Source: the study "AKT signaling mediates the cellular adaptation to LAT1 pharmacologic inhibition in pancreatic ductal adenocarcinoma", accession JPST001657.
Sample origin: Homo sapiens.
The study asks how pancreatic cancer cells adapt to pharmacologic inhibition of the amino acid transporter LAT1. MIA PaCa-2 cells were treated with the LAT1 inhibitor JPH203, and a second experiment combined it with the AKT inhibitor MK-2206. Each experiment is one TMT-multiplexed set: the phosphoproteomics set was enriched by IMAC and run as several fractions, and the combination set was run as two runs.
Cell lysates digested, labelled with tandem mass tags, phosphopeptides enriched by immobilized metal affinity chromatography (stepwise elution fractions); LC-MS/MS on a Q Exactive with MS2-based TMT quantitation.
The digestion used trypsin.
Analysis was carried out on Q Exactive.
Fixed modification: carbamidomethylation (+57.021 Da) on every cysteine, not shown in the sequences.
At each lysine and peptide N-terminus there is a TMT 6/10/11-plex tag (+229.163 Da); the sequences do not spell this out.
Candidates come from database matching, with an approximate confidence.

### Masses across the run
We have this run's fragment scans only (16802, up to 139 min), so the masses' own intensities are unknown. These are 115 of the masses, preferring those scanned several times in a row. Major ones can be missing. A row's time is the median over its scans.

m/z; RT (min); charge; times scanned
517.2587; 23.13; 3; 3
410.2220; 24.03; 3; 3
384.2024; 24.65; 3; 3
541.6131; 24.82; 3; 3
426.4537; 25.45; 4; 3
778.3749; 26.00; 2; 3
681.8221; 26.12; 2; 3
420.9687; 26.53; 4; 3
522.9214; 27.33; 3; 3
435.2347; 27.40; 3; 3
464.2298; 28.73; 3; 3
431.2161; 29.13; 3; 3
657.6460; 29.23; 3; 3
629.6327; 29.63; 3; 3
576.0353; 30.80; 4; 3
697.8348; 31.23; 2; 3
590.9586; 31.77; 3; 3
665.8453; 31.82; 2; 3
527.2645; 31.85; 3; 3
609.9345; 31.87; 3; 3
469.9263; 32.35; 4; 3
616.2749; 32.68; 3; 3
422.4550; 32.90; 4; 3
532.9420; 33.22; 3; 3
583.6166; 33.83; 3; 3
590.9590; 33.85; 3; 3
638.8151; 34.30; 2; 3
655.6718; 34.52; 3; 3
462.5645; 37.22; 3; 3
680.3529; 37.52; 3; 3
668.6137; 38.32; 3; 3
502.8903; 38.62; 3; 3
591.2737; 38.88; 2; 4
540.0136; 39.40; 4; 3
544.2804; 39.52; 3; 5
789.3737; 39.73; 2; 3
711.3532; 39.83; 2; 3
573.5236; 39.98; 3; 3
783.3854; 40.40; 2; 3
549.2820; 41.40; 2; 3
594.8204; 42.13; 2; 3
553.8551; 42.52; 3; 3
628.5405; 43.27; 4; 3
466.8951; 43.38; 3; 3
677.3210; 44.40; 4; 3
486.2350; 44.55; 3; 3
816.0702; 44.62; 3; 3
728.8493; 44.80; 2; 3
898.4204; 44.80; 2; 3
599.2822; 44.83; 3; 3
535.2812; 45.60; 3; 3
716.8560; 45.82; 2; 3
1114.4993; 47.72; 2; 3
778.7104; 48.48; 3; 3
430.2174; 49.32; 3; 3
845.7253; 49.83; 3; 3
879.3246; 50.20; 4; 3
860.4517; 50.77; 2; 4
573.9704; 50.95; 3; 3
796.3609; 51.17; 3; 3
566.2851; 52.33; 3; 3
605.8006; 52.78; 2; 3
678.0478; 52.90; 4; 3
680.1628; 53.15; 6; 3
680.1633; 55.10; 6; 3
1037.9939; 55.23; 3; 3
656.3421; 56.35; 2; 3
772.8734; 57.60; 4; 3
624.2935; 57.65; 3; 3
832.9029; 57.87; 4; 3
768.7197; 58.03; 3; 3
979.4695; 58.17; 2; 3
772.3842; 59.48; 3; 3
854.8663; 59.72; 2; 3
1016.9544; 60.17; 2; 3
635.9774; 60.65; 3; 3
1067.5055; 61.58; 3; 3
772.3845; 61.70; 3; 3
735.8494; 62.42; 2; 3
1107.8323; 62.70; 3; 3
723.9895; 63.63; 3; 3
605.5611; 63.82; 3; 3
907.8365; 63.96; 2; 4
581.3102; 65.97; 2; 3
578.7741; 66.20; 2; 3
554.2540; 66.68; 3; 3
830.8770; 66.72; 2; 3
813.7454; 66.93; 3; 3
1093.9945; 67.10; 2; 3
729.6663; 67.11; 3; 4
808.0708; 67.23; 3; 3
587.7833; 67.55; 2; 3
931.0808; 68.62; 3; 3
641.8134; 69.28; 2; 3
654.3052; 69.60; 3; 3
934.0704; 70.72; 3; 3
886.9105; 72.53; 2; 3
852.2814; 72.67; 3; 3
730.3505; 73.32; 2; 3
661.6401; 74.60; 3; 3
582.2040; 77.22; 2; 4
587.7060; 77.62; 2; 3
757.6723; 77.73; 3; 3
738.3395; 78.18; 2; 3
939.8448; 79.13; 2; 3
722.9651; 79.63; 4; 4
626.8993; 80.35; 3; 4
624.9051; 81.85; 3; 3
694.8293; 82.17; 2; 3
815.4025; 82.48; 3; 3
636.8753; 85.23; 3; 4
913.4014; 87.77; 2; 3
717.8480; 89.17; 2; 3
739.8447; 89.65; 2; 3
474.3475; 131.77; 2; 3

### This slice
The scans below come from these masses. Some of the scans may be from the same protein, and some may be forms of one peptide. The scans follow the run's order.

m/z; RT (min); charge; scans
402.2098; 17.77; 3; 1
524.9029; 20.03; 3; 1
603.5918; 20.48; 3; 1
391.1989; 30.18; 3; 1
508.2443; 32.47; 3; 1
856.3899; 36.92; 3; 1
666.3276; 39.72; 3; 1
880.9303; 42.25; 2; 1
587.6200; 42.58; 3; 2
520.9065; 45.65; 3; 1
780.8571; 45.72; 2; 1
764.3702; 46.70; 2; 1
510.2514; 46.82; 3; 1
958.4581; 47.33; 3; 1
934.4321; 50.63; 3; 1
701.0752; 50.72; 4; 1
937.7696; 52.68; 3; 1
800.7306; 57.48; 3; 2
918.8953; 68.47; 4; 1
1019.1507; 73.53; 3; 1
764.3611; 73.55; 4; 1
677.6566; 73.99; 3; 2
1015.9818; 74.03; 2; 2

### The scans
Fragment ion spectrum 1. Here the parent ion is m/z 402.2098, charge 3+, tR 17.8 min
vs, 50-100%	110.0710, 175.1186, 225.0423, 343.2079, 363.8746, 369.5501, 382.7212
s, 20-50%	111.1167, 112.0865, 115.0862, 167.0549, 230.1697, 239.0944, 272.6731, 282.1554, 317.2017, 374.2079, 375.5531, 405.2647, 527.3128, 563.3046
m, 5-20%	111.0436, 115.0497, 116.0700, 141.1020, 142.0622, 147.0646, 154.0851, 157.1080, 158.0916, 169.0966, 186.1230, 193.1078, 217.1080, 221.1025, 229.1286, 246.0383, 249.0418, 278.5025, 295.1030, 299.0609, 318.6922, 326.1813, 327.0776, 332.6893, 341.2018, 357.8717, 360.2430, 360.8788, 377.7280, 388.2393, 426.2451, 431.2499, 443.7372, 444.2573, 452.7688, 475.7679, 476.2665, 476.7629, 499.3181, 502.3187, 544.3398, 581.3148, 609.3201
Peptide candidates:
1. SARHT[Phospho]PAR 99%
Explained peaks: 175.12 = y1; 343.21 = y3; 317.20 = b1; 388.24 = b2; 544.34 = b3; 272.67 = b3²⁺; 341.20 = b4²⁺; 157.11 = y1-H2O; 158.09 = y1-NH3; 229.13 = y2-NH3; 326.18 = y3-NH3; 426.25 = y4-H3PO4; 563.30 = y5-H3PO4; 282.16 = y5-H3PO4²⁺; 527.31 = b3-NH3; 332.69 = b4-NH3²⁺; 382.72 = b5-H3PO4²⁺; 431.25 = b6-H3PO4²⁺; 360.24 = a2; 369.55 = precursor-H3PO4³⁺; 141.10 = int(PA-CO); 169.10 = int(PA); 110.07 = immonium H; 112.09 = immonium R-NH3; 230.17 = tag ion

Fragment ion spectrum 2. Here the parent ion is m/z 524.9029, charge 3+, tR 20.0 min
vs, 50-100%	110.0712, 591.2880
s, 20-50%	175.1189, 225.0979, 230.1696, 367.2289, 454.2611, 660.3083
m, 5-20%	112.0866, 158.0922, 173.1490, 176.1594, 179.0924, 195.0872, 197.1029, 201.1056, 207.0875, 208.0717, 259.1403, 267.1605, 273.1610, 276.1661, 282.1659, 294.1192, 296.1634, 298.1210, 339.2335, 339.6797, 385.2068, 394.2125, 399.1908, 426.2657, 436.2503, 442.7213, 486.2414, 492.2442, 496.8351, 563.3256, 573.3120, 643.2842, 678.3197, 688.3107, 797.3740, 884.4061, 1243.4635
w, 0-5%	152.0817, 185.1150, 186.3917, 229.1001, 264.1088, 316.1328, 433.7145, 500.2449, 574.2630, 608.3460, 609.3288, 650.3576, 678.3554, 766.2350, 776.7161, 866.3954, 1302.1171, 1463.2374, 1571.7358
Peptide candidates:
1. HSHSHS[Phospho]PMSTR 99%
Explained peaks: 175.12 = y1; 276.17 = y2; 591.29 = y5; 367.23 = b1; 454.26 = b2; 296.16 = b3²⁺; 678.36 = b4; 339.68 = b4²⁺; 158.09 = y1-NH3; 259.14 = y2-NH3; 574.26 = y5-NH3; 660.31 = y6-H3PO4; 797.37 = y7-H3PO4; 399.19 = y7-H3PO4²⁺; 884.41 = y8-H3PO4; 436.25 = b2-H2O; 573.31 = b3-H2O; 442.72 = b6-H3PO4²⁺; 339.23 = a1; 426.27 = a2; 563.33 = a3; 650.36 = a4; 492.24 = precursor-H3PO4³⁺; 197.10 = int(SH-CO); 201.11 = int(PM-CO); 207.09 = int(SH-H2O); 225.10 = int(SH); 229.10 = int(PM); 298.12 = int(PMS-H2O); 316.13 = int(PMS); 110.07 = immonium H; 112.09 = immonium R-NH3; 230.17 = tag ion

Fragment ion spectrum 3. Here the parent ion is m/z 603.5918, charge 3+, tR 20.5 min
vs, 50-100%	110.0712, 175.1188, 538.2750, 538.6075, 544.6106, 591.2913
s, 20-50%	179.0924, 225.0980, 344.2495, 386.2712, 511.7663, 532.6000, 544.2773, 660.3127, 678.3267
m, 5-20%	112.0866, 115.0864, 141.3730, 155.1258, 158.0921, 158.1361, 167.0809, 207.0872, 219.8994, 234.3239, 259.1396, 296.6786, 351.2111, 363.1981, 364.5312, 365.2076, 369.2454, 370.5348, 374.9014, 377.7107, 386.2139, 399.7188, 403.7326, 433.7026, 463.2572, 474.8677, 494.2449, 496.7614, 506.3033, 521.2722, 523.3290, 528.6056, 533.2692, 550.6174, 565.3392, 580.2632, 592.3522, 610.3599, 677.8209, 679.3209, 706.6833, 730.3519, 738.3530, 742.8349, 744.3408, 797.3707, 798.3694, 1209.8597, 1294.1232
Peptide candidates:
1. RHS[Phospho]HSHS[Phospho]PMSTR 80%
2. RHS[Phospho]HS[Phospho]HSPMSTR 15%
The doubt is over which residue is modified.
Explained peaks for the leading candidate: 175.12 = y1; 363.20 = y3; 591.29 = y5; 386.27 = b1; 523.33 = b2; 158.09 = y1-NH3; 259.14 = y2-NH3; 660.31 = y6-H3PO4; 797.37 = y7-H3PO4; 506.30 = b2-NH3; 592.35 = b3-H3PO4; 296.68 = b3-H3PO4²⁺; 365.21 = b4-H3PO4²⁺; 110.07 = immonium H; 112.09 = immonium R-NH3

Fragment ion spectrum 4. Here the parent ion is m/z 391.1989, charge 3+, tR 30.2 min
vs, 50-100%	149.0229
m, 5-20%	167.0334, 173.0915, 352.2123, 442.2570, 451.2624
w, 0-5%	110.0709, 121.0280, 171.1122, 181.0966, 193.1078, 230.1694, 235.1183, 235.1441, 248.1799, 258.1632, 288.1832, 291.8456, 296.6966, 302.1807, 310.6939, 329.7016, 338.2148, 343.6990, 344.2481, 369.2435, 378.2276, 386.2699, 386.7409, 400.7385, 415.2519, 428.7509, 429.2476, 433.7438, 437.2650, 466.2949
Peptide candidates:
1. RPHT[Phospho]PTPG 30%
Explained peaks: 173.09 = y2; 386.27 = b1; 310.69 = b3²⁺; 466.29 = b2-NH3; 302.18 = b3-NH3²⁺; 352.21 = b4-H3PO4²⁺; 400.74 = b5-H3PO4²⁺; 451.26 = b6-H3PO4²⁺; 110.07 = immonium H; 230.17 = tag ion

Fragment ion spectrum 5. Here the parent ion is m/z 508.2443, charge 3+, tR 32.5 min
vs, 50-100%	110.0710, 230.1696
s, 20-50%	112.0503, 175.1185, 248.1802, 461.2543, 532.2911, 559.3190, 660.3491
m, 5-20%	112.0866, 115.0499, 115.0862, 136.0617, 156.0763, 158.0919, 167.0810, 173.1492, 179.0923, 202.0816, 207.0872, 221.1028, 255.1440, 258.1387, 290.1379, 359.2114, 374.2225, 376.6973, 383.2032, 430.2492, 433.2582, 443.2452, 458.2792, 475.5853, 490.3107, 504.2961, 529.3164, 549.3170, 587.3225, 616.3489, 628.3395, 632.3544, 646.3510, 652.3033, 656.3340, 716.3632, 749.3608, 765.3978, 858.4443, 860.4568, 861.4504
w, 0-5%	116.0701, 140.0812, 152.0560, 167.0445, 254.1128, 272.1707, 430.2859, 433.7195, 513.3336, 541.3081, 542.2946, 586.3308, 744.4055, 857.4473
Peptide candidates:
1. GSSAQHS[Phospho]PSSLR 99%
Explained peaks: 175.12 = y1; 559.32 = y5; 374.22 = b2; 461.25 = b3; 532.29 = b4; 660.35 = b5; 158.09 = y1-NH3; 541.31 = y5-H2O; 542.29 = y5-NH3; 628.34 = y6-H3PO4; 765.40 = y7-H3PO4; 383.20 = y7-H3PO4²⁺; 443.25 = b3-H2O; 433.72 = b7-H3PO4²⁺; 433.26 = a3; 504.30 = a4; 632.35 = a5; 475.59 = precursor-H3PO4³⁺; 110.07 = immonium H; 112.09 = immonium R-NH3; 230.17 = tag ion

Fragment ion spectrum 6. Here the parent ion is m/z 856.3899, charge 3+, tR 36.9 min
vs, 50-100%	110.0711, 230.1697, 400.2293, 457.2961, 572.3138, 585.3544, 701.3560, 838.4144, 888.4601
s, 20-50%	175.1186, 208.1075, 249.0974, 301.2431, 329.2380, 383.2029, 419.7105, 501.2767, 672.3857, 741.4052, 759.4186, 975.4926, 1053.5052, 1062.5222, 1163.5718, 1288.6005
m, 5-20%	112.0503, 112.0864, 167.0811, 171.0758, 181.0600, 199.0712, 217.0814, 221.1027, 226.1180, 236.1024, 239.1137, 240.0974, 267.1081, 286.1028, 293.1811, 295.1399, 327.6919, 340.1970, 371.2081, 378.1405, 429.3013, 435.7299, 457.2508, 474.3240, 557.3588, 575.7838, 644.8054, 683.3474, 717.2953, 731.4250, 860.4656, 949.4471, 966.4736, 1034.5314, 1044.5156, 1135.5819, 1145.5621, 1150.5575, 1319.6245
Peptide candidates:
1. VQQSSESSTSS[Phospho]PSQHEATPGAR 85%
2. VQQSSESSTS[Phospho]SPSQHEATPGAR 15%
The doubt is over which residue is modified.
Explained peaks for the leading candidate: 175.12 = y1; 400.23 = y4; 501.28 = y5; 572.31 = y6; 701.36 = y7; 838.41 = y8; 419.71 = y8²⁺; 966.47 = y9; 1053.51 = y10; 1150.56 = y11; 575.78 = y11²⁺; 329.24 = b1; 457.30 = b2; 585.35 = b3; 672.39 = b4; 759.42 = b5; 888.46 = b6; 975.49 = b7; 1062.52 = b8; 1163.57 = b9; 383.20 = y4-NH3; 683.35 = y7-H2O; 949.45 = y9-NH3; 741.41 = b5-H2O; 1044.52 = b8-H2O; 1145.56 = b9-H2O; 1319.62 = b11-H3PO4; 301.24 = a1; 429.30 = a2; 557.36 = a3; 731.43 = a5; 860.47 = a6; 1034.53 = a8; 1135.58 = a9; 199.07 = int(SE-H2O); 217.08 = int(SE); 226.12 = int(PGA); 239.11 = int(HE-CO); 249.10 = int(HE-H2O); 267.11 = int(HE); 110.07 = immonium H; 112.09 = immonium R-NH3; 230.17 = tag ion

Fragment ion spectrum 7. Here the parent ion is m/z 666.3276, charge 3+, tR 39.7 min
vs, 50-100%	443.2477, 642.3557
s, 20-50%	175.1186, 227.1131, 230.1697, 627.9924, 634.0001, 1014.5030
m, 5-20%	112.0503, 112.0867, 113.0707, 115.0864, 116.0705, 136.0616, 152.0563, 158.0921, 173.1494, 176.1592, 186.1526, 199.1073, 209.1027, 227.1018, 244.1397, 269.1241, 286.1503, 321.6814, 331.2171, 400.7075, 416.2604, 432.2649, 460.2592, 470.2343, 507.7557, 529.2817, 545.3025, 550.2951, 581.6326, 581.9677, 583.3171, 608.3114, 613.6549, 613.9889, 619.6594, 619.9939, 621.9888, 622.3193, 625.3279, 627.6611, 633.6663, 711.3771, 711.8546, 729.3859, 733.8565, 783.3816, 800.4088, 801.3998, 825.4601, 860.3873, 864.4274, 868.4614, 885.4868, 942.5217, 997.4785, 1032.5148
Peptide candidates:
1. TES[Phospho]RDVDSRPEIQR 99%
Explained peaks: 175.12 = y1; 416.26 = y3; 545.30 = y4; 642.36 = y5; 321.68 = y5²⁺; 885.49 = y7; 443.25 = y7²⁺; 550.30 = y9²⁺; 331.22 = b1; 460.26 = b2; 158.09 = y1-NH3; 286.15 = y2-NH3; 625.33 = y5-NH3; 868.46 = y7-NH3; 529.28 = b3-H3PO4; 800.41 = b5-H3PO4; 400.71 = b5-H3PO4²⁺; 1014.50 = b7-H3PO4; 507.76 = b7-H3PO4²⁺; 432.26 = a2; 633.67 = precursor-H3PO4³⁺; 199.11 = int(PE-CO); 227.10 = int(PE); 244.14 = int(SR); 470.23 = int(SRPE); 112.09 = immonium R-NH3; 230.17 = tag ion; 634.00 = precursor-H3PO4³⁺ M+1

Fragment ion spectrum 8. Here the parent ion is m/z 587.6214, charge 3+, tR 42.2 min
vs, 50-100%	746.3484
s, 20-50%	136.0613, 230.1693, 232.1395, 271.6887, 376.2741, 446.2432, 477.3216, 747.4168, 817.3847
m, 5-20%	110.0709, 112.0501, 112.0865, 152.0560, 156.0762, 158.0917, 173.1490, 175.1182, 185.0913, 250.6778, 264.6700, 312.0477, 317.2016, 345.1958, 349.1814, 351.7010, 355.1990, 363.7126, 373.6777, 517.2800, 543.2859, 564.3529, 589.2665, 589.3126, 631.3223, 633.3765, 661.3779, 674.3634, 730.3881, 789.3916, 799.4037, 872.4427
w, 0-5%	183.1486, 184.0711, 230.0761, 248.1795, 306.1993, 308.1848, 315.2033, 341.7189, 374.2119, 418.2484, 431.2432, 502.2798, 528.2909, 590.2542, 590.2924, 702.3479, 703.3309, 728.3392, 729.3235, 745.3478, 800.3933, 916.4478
Peptide candidates:
1. SEANDAVNS[Phospho]STK 98%
Explained peaks: 376.27 = y1; 477.32 = y2; 564.35 = y3; 317.20 = b1; 446.24 = b2; 517.28 = b3; 631.32 = b4; 746.35 = b5; 817.38 = b6; 916.45 = b7; 633.38 = y4-H3PO4; 747.42 = y5-H3PO4; 374.21 = y5-H3PO4²⁺; 728.34 = b5-H2O; 729.32 = b5-NH3; 418.25 = a2; 789.39 = a6; 230.08 = int(ND); 230.17 = tag ion

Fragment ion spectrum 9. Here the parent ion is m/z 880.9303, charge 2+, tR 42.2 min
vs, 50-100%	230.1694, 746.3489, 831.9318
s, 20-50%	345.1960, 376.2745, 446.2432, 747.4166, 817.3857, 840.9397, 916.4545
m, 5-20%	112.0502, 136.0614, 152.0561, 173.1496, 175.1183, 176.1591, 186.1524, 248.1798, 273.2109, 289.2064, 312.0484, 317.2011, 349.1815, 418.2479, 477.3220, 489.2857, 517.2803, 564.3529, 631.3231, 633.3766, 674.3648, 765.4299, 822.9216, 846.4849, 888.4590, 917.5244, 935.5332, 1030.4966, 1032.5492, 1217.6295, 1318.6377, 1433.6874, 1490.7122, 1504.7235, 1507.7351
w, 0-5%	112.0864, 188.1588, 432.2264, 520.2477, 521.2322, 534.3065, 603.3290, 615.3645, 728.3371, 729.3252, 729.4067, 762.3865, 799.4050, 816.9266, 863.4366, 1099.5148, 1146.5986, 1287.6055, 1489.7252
The same neutral mass as scan 8, in a different charge state and at about the same time. Shared peaks include scan 8's b3, b4, b5, b6, b7, y1, y2 and y3.
Peptide candidates:
1. SEANDAVNS[Phospho]STK 98%
Explained peaks: 376.27 = y1; 477.32 = y2; 564.35 = y3; 317.20 = b1; 446.24 = b2; 517.28 = b3; 631.32 = b4; 746.35 = b5; 817.39 = b6; 916.45 = b7; 1030.50 = b8; 633.38 = y4-H3PO4; 747.42 = y5-H3PO4; 846.48 = y6-H3PO4; 917.52 = y7-H3PO4; 1032.55 = y8-H3PO4; 1146.60 = y9-H3PO4; 1217.63 = y10-H3PO4; 728.34 = b5-H2O; 729.33 = b5-NH3; 1099.51 = b9-H3PO4; 1287.61 = b11-H3PO4; 289.21 = a1; 418.25 = a2; 489.29 = a3; 603.33 = a4; 888.46 = a7; 831.93 = precursor-H3PO4²⁺; 230.17 = tag ion

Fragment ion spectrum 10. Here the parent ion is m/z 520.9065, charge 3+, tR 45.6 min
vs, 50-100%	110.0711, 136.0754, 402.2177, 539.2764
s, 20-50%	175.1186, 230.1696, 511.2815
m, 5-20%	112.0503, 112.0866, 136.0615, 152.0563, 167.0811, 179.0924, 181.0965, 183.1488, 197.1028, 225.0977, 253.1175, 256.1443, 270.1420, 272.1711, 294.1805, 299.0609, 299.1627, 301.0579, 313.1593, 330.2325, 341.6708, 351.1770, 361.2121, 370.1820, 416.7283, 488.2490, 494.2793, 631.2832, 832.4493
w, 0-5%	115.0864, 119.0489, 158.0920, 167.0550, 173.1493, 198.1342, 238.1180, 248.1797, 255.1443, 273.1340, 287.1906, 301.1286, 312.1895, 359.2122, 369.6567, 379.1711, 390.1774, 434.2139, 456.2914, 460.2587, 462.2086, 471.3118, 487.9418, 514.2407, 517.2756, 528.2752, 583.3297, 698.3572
Peptide candidates:
1. GDHPLT[Phospho]PGSHYA 99%
Explained peaks: 253.12 = y2; 390.18 = y3; 631.28 = y6; 287.19 = b1; 402.22 = b2; 539.28 = b3; 270.14 = b3²⁺; 514.24 = b7²⁺; 832.45 = b6-H3PO4; 416.73 = b6-H3PO4²⁺; 511.28 = a3; 488.25 = precursor-H3PO4³⁺; 197.10 = int(SH-CO); 225.10 = int(SH); 273.13 = int(HY-CO); 301.13 = int(HY); 379.17 = int(PGSH); 110.07 = immonium H; 136.08 = immonium Y; 230.17 = tag ion

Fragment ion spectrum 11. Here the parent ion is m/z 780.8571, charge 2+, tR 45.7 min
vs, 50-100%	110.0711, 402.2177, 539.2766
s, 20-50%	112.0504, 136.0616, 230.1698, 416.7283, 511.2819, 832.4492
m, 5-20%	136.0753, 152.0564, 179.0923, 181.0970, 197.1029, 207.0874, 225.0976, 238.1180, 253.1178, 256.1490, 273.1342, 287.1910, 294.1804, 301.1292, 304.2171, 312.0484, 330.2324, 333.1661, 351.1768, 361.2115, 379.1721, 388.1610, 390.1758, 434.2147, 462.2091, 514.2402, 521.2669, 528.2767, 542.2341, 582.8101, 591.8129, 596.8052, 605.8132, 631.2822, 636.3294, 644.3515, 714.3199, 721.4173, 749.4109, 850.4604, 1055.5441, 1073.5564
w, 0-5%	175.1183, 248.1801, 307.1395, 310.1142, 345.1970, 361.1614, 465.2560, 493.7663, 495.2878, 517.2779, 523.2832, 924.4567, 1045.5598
The same neutral mass as scan 10, in a different charge state and at about the same time. The peaks in common include that scan's b1, b2, b3, b7²⁺, y2, y3 and y6.
Peptide candidates:
1. GDHPLT[Phospho]PGSHYA 99%
Explained peaks: 253.12 = y2; 390.18 = y3; 631.28 = y6; 287.19 = b1; 402.22 = b2; 539.28 = b3; 636.33 = b4; 749.41 = b5; 514.24 = b7²⁺; 307.14 = y6-H2O²⁺; 714.32 = y7-H3PO4; 924.46 = y9-H3PO4; 521.27 = b3-H2O; 832.45 = b6-H3PO4; 416.73 = b6-H3PO4²⁺; 465.26 = b7-H3PO4²⁺; 493.77 = b8-H3PO4²⁺; 1073.56 = b9-H3PO4; 605.81 = b10-H3PO4²⁺; 511.28 = a3; 721.42 = a5; 197.10 = int(SH-CO); 207.09 = int(SH-H2O); 225.10 = int(SH); 273.13 = int(HY-CO); 301.13 = int(HY); 379.17 = int(PGSH); 388.16 = int(SHY); 542.23 = int(PGSHY); 110.07 = immonium H; 136.08 = immonium Y; 230.17 = tag ion

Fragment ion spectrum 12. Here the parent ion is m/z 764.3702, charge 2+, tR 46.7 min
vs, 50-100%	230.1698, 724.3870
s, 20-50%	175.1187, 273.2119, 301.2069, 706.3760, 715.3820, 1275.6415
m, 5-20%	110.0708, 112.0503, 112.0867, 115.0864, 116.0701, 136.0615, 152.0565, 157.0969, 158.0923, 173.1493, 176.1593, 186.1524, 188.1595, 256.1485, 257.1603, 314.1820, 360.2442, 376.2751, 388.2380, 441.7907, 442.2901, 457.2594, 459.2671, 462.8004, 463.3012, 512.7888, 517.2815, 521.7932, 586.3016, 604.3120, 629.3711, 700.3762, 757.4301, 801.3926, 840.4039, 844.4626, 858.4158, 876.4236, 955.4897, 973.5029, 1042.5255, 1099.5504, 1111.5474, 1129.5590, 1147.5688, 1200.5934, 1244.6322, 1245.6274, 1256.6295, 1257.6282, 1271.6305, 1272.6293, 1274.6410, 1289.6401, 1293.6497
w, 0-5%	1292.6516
Peptide candidates:
1. ASS[Phospho]ESQGLGAGVR 98%
Explained peaks: 175.12 = y1; 459.27 = y5; 629.37 = y7; 757.43 = y8; 844.46 = y9; 973.50 = y10; 301.21 = b1; 388.24 = b2; 158.09 = y1-NH3; 257.16 = y2-NH3; 314.18 = y3-NH3; 955.49 = y10-H2O; 1042.53 = y11-H3PO4; 1129.56 = y12-H3PO4; 457.26 = b3-H3PO4; 586.30 = b4-H3PO4; 801.39 = b6-H3PO4; 858.42 = b7-H3PO4; 1099.55 = b10-H3PO4; 273.21 = a1; 360.24 = a2; 715.38 = precursor-H3PO4²⁺; 112.09 = immonium R-NH3; 230.17 = tag ion

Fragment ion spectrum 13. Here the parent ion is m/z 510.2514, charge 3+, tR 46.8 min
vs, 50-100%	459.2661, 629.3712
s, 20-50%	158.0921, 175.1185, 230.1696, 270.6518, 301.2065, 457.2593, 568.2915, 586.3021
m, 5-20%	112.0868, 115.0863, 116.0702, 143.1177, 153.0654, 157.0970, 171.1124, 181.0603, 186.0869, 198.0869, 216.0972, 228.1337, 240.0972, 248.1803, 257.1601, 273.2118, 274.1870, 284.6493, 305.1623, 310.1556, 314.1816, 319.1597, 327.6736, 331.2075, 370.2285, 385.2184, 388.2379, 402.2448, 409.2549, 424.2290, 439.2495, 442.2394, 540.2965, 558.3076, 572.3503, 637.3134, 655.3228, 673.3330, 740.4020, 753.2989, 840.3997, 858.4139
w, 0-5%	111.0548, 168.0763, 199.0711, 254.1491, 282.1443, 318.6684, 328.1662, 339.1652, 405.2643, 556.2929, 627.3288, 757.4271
Peptide candidates:
1. ASS[Phospho]ESQGLGAGVR via the M+1 peak 95%
Explained peaks: 175.12 = y1; 274.19 = y2; 331.21 = y3; 402.24 = y4; 459.27 = y5; 572.35 = y6; 629.37 = y7; 757.43 = y8; 301.21 = b1; 388.24 = b2; 158.09 = y1-NH3; 257.16 = y2-NH3; 314.18 = y3-NH3; 385.22 = y4-NH3; 442.24 = y5-NH3; 740.40 = y8-NH3; 370.23 = b2-H2O; 457.26 = b3-H3PO4; 586.30 = b4-H3PO4; 673.33 = b5-H3PO4; 753.30 = b5-H2O; 858.41 = b7-H3PO4; 273.21 = a1; 143.12 = int(GL-CO); 157.10 = int(GV); 171.11 = int(GL); 186.09 = int(QG); 198.09 = int(SQ-H2O); 216.10 = int(SQ); 228.13 = int(GLG); 112.09 = immonium R-NH3; 230.17 = tag ion

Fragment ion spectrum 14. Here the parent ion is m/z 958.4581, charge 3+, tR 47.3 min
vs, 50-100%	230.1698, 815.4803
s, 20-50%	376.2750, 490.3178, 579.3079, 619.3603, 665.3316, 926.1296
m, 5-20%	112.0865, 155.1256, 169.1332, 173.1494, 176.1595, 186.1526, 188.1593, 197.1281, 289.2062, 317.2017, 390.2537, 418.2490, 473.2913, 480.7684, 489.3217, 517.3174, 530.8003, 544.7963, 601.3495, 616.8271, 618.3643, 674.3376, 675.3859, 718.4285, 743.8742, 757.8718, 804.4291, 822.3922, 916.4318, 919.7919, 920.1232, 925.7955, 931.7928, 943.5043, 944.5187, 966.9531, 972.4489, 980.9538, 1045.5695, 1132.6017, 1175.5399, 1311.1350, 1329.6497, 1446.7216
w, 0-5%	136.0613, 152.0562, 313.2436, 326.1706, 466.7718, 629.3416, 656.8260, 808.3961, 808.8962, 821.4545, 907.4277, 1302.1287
Peptide candidates:
1. STVTGERQS[Phospho]GDGQESTEPVENK 99%
Explained peaks: 376.28 = y1; 490.32 = y2; 619.36 = y3; 718.43 = y4; 815.48 = y5; 944.52 = y6; 1045.57 = y7; 1132.60 = y8; 1446.72 = y11; 317.20 = b1; 418.25 = b2; 517.32 = b3; 618.36 = b4; 675.39 = b5; 804.43 = b6; 480.77 = b7²⁺; 544.80 = b8²⁺; 473.29 = y2-NH3; 601.35 = y3-H2O; 943.50 = b7-NH3; 579.31 = b9-H3PO4²⁺; 1329.65 = b11-H3PO4; 665.33 = b11-H3PO4²⁺; 757.87 = b13-H3PO4²⁺; 822.39 = b14-H3PO4²⁺; 916.43 = b16-H3PO4²⁺; 980.95 = b17-H3PO4²⁺; 289.21 = a1; 390.25 = a2; 489.32 = a3; 925.80 = precursor-H3PO4³⁺; 169.13 = int(PV-CO); 197.13 = int(PV); 326.17 = int(EPV); 112.09 = immonium R-NH3; 230.17 = tag ion; 926.13 = precursor-H3PO4³⁺ M+1

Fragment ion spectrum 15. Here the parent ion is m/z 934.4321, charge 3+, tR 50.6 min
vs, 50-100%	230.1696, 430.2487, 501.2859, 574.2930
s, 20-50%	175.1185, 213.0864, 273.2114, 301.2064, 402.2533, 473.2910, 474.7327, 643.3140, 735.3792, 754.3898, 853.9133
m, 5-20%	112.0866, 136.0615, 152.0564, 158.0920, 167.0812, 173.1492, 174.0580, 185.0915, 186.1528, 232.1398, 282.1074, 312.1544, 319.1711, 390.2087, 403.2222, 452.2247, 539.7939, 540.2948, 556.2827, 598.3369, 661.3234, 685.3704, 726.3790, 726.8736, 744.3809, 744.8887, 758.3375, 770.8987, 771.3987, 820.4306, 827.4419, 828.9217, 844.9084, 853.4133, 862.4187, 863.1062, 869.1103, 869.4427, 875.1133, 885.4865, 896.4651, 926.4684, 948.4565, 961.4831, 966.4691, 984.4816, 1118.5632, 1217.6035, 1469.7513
Peptide candidates:
1. AEAPSS[Phospho]PDVAPAGKEDS[Phospho]PSASGR 98%
Explained peaks: 175.12 = y1; 232.14 = y2; 319.17 = y3; 390.21 = y4; 574.29 = y6; 301.21 = b1; 430.25 = b2; 501.29 = b3; 598.34 = b4; 685.37 = b5; 158.09 = y1-NH3; 556.28 = y6-H2O; 643.31 = y7-H3PO4; 758.34 = y8-H3PO4; 1469.75 = y13-H3PO4; 735.38 = y13-H3PO4²⁺; 770.90 = y14-H3PO4²⁺; 820.43 = y15-H3PO4²⁺; 926.47 = y17-H3PO4²⁺; 754.39 = b6-H3PO4; 966.47 = b8-H3PO4; 273.21 = a1; 402.25 = a2; 473.29 = a3; 167.08 = int(PS-H2O); 185.09 = int(PS); 213.09 = int(PD); 312.15 = int(PDV); 827.44 = int(PAGKED); 112.09 = immonium R-NH3; 230.17 = tag ion; 771.40 = y14-H3PO4²⁺ M+1

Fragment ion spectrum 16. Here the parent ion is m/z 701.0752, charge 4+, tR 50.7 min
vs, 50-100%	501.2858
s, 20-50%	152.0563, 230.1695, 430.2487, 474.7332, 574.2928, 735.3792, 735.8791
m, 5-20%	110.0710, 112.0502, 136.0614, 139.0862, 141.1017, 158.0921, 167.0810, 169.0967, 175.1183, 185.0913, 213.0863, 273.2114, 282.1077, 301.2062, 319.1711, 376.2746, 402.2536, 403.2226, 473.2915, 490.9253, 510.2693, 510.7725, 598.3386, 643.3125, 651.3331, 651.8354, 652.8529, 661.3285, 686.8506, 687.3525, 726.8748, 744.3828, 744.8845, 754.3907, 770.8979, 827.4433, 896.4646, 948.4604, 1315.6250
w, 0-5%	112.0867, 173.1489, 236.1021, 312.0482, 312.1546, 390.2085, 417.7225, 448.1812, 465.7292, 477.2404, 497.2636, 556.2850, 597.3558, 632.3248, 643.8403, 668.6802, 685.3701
The same neutral mass as scan 15, at another charge and at about the same time. The peaks in common include scan 15's b2, b3, b4, b5, y1, y3, y4 and y6.
Peptide candidates:
1. AEAPSS[Phospho]PDVAPAGKEDS[Phospho]PSASGR 95%
Explained peaks: 175.12 = y1; 319.17 = y3; 390.21 = y4; 477.24 = y5; 574.29 = y6; 301.21 = b1; 430.25 = b2; 501.29 = b3; 598.34 = b4; 685.37 = b5; 158.09 = y1-NH3; 556.29 = y6-H2O; 643.31 = y7-H3PO4; 651.33 = y11-H3PO4²⁺; 686.85 = y12-H3PO4²⁺; 735.38 = y13-H3PO4²⁺; 770.90 = y14-H3PO4²⁺; 754.39 = b6-H3PO4; 273.21 = a1; 402.25 = a2; 473.29 = a3; 141.10 = int(AP-CO); 167.08 = int(PS-H2O); 169.10 = int(AP); 185.09 = int(PS); 213.09 = int(PD); 312.15 = int(PDV); 827.44 = int(PAGKED); 112.09 = immonium R-NH3; 230.17 = tag ion; 651.84 = y11-H3PO4²⁺ M+1; 687.35 = y12-H3PO4²⁺ M+1; 735.88 = y13-H3PO4²⁺ M+1

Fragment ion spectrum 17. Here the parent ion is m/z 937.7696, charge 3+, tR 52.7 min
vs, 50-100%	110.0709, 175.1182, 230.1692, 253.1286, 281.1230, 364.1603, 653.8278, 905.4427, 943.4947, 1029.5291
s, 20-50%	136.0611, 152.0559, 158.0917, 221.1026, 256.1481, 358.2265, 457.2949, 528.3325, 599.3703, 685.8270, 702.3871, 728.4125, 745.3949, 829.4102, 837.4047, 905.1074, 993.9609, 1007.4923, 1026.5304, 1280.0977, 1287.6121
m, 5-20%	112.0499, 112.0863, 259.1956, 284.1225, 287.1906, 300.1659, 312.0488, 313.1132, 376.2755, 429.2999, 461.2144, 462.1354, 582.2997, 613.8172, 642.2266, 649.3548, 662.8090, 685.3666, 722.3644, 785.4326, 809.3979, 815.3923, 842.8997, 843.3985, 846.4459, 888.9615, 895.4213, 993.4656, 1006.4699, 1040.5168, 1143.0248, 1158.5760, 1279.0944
Peptide candidates:
1. GAVAAEGAS[Phospho]DTEREEPTESQGLAAR 95%
Explained peaks: 175.12 = y1; 702.39 = y7; 1029.53 = y10; 1158.58 = y11; 1287.61 = y12; 722.36 = y13²⁺; 837.40 = y15²⁺; 287.19 = b1; 358.23 = b2; 457.29 = b3; 528.33 = b4; 599.37 = b5; 728.41 = b6; 785.43 = b7; 158.09 = y1-NH3; 300.17 = y3-NH3; 685.37 = y7-NH3; 993.47 = y19-H3PO4²⁺; 1040.52 = b10-H3PO4; 842.90 = b15-H3PO4²⁺; 1006.47 = b18-H3PO4²⁺; 259.20 = a1; 429.30 = a3; 905.11 = precursor-H3PO4³⁺; 112.09 = immonium R-NH3; 230.17 = tag ion; 843.40 = b15-H3PO4²⁺ M+1; 905.44 = precursor-H3PO4³⁺ M+1; 993.96 = y19-H3PO4²⁺ M+1

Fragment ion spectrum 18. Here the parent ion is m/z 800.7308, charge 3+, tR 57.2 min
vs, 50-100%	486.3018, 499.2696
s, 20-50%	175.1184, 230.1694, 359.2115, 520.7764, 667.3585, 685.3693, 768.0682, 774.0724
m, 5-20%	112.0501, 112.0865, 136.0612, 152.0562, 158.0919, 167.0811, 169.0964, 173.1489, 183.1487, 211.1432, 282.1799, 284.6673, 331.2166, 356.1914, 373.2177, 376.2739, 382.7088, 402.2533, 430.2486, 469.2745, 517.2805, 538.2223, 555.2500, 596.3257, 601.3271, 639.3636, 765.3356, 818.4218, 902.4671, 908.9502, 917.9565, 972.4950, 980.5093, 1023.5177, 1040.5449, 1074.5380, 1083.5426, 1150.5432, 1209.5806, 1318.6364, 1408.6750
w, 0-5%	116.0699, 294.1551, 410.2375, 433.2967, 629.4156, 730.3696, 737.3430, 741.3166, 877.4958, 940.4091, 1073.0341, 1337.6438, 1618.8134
Peptide candidates:
1. EAS[Phospho]PAPLAQGEPGREDLPTR 99%
Explained peaks: 175.12 = y1; 373.22 = y3; 486.30 = y4; 601.33 = y5; 730.37 = y6; 1040.54 = y9; 520.78 = y9²⁺; 818.42 = y15²⁺; 902.47 = y17²⁺; 359.21 = b1; 430.25 = b2; 765.34 = b5; 158.09 = y1-NH3; 356.19 = y3-NH3; 469.27 = y4-NH3; 1023.52 = y9-NH3; 1209.58 = y11-NH3; 1337.64 = y12-NH3; 1408.68 = y13-NH3; 1618.81 = y15-NH3; 972.50 = y19-H3PO4²⁺; 499.27 = b3-H3PO4; 596.33 = b4-H3PO4; 667.36 = b5-H3PO4; 877.50 = b7-H3PO4; 908.95 = b16-H3PO4²⁺; 331.22 = a1; 402.25 = a2; 737.34 = a5; 768.07 = precursor-H3PO4³⁺; 169.10 = int(PA); 183.15 = int(PL-CO); 211.14 = int(PL); 282.18 = int(APL); 410.24 = int(PLAQ); 555.25 = int(PGRED); 112.09 = immonium R-NH3; 230.17 = tag ion

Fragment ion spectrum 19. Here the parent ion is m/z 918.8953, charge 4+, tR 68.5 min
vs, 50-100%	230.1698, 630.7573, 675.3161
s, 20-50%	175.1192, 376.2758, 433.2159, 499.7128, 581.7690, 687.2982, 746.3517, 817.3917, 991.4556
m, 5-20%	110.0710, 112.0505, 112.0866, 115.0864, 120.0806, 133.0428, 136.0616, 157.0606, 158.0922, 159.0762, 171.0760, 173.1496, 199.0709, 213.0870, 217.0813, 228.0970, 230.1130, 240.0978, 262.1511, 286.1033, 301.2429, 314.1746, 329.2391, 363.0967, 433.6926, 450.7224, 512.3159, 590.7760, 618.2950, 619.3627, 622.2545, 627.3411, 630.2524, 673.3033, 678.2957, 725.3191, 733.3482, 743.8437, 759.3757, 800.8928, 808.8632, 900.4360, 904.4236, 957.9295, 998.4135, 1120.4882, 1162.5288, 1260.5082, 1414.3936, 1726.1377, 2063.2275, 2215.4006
Peptide candidates:
1. RGS[Phospho]DASDFDLLETQSACSDTSESSAAGGQGNSR 98%
Explained peaks: 175.12 = y1; 262.15 = y2; 433.22 = y4; 618.30 = y6; 675.32 = y7; 746.35 = y8; 817.39 = y9; 904.42 = y10; 991.46 = y11; 1120.49 = y12; 725.32 = b4; 998.41 = b7; 499.71 = b7²⁺; 1260.51 = b9; 630.76 = b9²⁺; 687.30 = b10²⁺; 743.84 = b11²⁺; 158.09 = y1-NH3; 512.32 = b3-H3PO4; 627.34 = b4-H3PO4; 314.17 = b4-H3PO4²⁺; 900.44 = b7-H3PO4; 450.72 = b7-H3PO4²⁺; 1162.53 = b9-H3PO4; 581.77 = b9-H3PO4²⁺; 678.30 = b10-H2O²⁺; 759.38 = b12-H3PO4²⁺; 159.08 = int(AS); 199.07 = int(DT-H2O); 217.08 = int(DT); 230.11 = int(TQ); 363.10 = int(CSD); 112.09 = immonium R-NH3; 120.08 = immonium F; 133.04 = immonium C(cam); 230.17 = tag ion

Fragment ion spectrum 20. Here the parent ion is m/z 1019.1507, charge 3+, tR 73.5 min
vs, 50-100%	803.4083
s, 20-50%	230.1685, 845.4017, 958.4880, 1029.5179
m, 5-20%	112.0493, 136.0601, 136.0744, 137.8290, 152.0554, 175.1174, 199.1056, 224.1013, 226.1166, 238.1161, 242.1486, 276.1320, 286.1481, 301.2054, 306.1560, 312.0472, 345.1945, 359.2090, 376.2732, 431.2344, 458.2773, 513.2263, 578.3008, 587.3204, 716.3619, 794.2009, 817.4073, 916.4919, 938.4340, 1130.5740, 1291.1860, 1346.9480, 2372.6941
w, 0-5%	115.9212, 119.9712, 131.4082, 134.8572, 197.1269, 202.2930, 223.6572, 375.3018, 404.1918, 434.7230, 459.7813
Peptide candidates:
1. EVEEELATSGGQS[Phospho]PTGEQIPQFQQR via the M+1 peak 60%
2. EVEEELATS[Phospho]GGQSPTGEQIPQFQQR via the M+1 peak 20%
3. EVEEELATSGGQSPT[Phospho]GEQIPQFQQR via the M+1 peak 15%
The doubt is over which residue is modified.
Explained peaks for the leading candidate: 175.12 = y1; 431.23 = y3; 578.30 = y4; 803.41 = y6; 916.49 = y7; 359.21 = b1; 458.28 = b2; 587.32 = b3; 716.36 = b4; 845.40 = b5; 958.49 = b6; 1029.52 = b7; 1130.57 = b8; 286.15 = y2-NH3; 817.41 = a5; 199.11 = int(PT); 226.12 = int(PQ); 242.15 = int(QI); 276.13 = int(QF); 404.19 = int(QFQ); 513.23 = int(PTGEQ); 230.17 = tag ion

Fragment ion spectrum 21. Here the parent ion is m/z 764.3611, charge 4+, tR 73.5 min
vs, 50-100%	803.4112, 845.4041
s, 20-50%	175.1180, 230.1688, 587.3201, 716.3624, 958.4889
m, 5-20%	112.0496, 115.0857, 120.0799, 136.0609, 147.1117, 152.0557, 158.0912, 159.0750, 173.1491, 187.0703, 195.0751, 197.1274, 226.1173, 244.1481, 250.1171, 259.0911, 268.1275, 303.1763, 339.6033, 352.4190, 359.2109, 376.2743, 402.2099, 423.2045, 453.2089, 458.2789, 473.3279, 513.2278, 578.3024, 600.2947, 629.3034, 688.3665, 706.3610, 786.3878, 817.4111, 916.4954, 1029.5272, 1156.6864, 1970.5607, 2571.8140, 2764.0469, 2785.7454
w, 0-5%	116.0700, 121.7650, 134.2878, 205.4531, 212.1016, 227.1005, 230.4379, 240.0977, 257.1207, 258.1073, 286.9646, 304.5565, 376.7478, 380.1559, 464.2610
Peptide candidates:
1. EVEEELATSGGQS[Phospho]PTGEQIPQFQQR 45%
2. EVEEELATS[Phospho]GGQSPTGEQIPQFQQR 25%
3. EVEEELAT[Phospho]SGGQSPTGEQIPQFQQR 15%
4. EVEEELATSGGQSPT[Phospho]GEQIPQFQQR 5%
The doubt is over which residue is modified.
Explained peaks for the leading candidate: 175.12 = y1; 303.18 = y2; 578.30 = y4; 706.36 = y5; 803.41 = y6; 402.21 = y6²⁺; 916.50 = y7; 359.21 = b1; 458.28 = b2; 587.32 = b3; 716.36 = b4; 845.40 = b5; 958.49 = b6; 1029.53 = b7; 158.09 = y1-NH3; 786.39 = y6-NH3; 688.37 = a4; 817.41 = a5; 159.08 = int(TG); 187.07 = int(GE); 226.12 = int(PQ); 240.10 = int(EQ-H2O); 257.12 = int(QQ); 258.11 = int(EQ); 259.09 = int(EE); 513.23 = int(PTGEQ); 629.30 = int(PQFQQ); 120.08 = immonium F; 230.17 = tag ion

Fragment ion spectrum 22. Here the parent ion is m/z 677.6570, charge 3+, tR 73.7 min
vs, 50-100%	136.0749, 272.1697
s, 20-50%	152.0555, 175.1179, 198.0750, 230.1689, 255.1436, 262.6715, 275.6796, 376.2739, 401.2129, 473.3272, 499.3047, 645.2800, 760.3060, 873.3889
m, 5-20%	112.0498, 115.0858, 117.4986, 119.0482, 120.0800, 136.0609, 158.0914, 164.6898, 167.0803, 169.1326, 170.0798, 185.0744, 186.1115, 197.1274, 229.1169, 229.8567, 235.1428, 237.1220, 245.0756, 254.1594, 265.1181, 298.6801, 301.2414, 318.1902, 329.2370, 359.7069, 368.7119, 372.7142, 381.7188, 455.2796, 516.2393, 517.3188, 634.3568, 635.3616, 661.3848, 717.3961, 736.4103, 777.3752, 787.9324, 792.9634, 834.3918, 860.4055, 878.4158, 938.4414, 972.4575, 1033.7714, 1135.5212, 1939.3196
Peptide candidates:
1. VTS[Phospho]PTTYVLDEDEPR 80%
2. VT[Phospho]SPTTYVLDEDEPR 15%
The doubt is over which residue is modified.
Explained peaks for the leading candidate: 175.12 = y1; 272.17 = y2; 401.21 = y3; 516.24 = y4; 645.28 = y5; 760.31 = y6; 873.39 = y7; 972.46 = y8; 1135.52 = y9; 329.24 = b1; 158.09 = y1-NH3; 254.16 = y2-H2O; 255.14 = y2-NH3; 499.30 = b3-H3PO4; 777.38 = b5-H2O; 878.42 = b6-H2O; 301.24 = a1; 229.12 = int(LD); 237.12 = int(TY-CO); 245.08 = int(DE); 265.12 = int(TY); 136.07 = immonium Y; 230.17 = tag ion

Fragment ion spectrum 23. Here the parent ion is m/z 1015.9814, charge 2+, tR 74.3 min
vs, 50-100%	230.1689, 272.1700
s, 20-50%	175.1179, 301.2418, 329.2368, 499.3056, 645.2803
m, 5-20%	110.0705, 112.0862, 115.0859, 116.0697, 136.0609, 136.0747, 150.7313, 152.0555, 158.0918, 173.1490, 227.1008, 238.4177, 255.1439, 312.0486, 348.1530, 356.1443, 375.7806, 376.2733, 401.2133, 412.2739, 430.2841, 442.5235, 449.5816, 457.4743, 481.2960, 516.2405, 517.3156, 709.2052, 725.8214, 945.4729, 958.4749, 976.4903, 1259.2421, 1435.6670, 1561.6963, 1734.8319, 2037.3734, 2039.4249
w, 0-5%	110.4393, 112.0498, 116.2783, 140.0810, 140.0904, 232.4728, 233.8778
Peptide candidates:
1. VTSPT[Phospho]TYVLDEDEPR 35%
2. VTSPTT[Phospho]YVLDEDEPR 30%
3. VTSPTTY[Phospho]VLDEDEPR 20%
4. VTS[Phospho]PTTYVLDEDEPR 15%
The doubt is over which residue is modified.
Explained peaks for the leading candidate: 175.12 = y1; 272.17 = y2; 401.21 = y3; 516.24 = y4; 645.28 = y5; 329.24 = b1; 430.28 = b2; 517.32 = b3; 158.09 = y1-NH3; 255.14 = y2-NH3; 412.27 = b2-H2O; 499.31 = b3-H2O; 301.24 = a1; 227.10 = int(EP); 112.09 = immonium R-NH3; 136.07 = immonium Y; 230.17 = tag ion

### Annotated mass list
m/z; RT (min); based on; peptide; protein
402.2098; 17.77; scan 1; SARHT[Phospho]PAR; TRA2B
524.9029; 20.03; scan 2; HSHSHS[Phospho]PMSTR; TRA2B
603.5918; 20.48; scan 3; RHS[Phospho]HSHS[Phospho]PMSTR (site uncertain); TRA2B
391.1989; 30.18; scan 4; RPHT[Phospho]PTPG (only a guess); TRA2B, if the peptide is right
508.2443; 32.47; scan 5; GSSAQHS[Phospho]PSSLR; EEPD1
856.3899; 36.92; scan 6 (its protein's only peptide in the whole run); VQQSSESSTSS[Phospho]PSQHEATPGAR (site uncertain); ZC3H11A (or a close relative) (rests on one peptide)
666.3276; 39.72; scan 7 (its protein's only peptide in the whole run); TES[Phospho]RDVDSRPEIQR; CMTM4 (rests on one peptide)
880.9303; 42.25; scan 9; SEANDAVNS[Phospho]STK; CASC3
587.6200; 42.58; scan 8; SEANDAVNS[Phospho]STK; CASC3
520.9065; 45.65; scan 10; GDHPLT[Phospho]PGSHYA; ORAI1
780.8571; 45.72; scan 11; GDHPLT[Phospho]PGSHYA; ORAI1
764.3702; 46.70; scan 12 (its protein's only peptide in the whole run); ASS[Phospho]ESQGLGAGVR; MLPH (or a close relative) (rests on one peptide)
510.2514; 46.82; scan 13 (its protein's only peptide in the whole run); ASS[Phospho]ESQGLGAGVR via the M+1 peak; MLPH (or a close relative) (rests on one peptide)
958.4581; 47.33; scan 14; STVTGERQS[Phospho]GDGQESTEPVENK; CASC3
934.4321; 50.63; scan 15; AEAPSS[Phospho]PDVAPAGKEDS[Phospho]PSASGR; PHRF1
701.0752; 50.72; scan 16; AEAPSS[Phospho]PDVAPAGKEDS[Phospho]PSASGR; PHRF1
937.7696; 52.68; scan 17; GAVAAEGAS[Phospho]DTEREEPTESQGLAAR; PHRF1
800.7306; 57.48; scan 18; EAS[Phospho]PAPLAQGEPGREDLPTR; PHRF1
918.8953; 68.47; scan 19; RGS[Phospho]DASDFDLLETQSACSDTSESSAAGGQGNSR; MACF1
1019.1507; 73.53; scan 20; EVEEELATSGGQS[Phospho]PTGEQIPQFQQR via the M+1 peak (site uncertain); MACF1
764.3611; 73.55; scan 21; EVEEELATSGGQS[Phospho]PTGEQIPQFQQR (site uncertain); MACF1
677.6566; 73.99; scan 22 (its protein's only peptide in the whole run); VTS[Phospho]PTTYVLDEDEPR (site uncertain); AGTPBP1 (rests on one peptide)
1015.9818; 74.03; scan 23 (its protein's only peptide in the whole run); VTSPT[Phospho]TYVLDEDEPR (site uncertain); AGTPBP1 (rests on one peptide)

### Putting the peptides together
- Scans 1, 2 and 3: 3 peptides of Transformer-2 protein homolog beta (TRA2B, P62995). These scans cover residues 29-36 and 93-104 of its 288 residues. Scan 4 may belong here too.
- Scans 8, 9 and 14: 2 peptides of Protein CASC3 (CASC3, O15234). These scans cover residues 117-128 and 140-161 of its 703 residues.
- Scans 15, 16, 17 and 18: 3 peptides of PHD and RING finger domain-containing protein 1 (PHRF1, Q9P1Y6). These scans cover residues 907-931, 1200-1219 and 1355-1377 of its 1649 residues.
- Scans 19, 20 and 21: 2 peptides of Microtubule-actin cross-linking factor 1, isoforms 1/2/3/4/5 (MACF1, Q9UPN3). These scans cover residues 5580-5604 and 7328-7360 of its 7388 residues.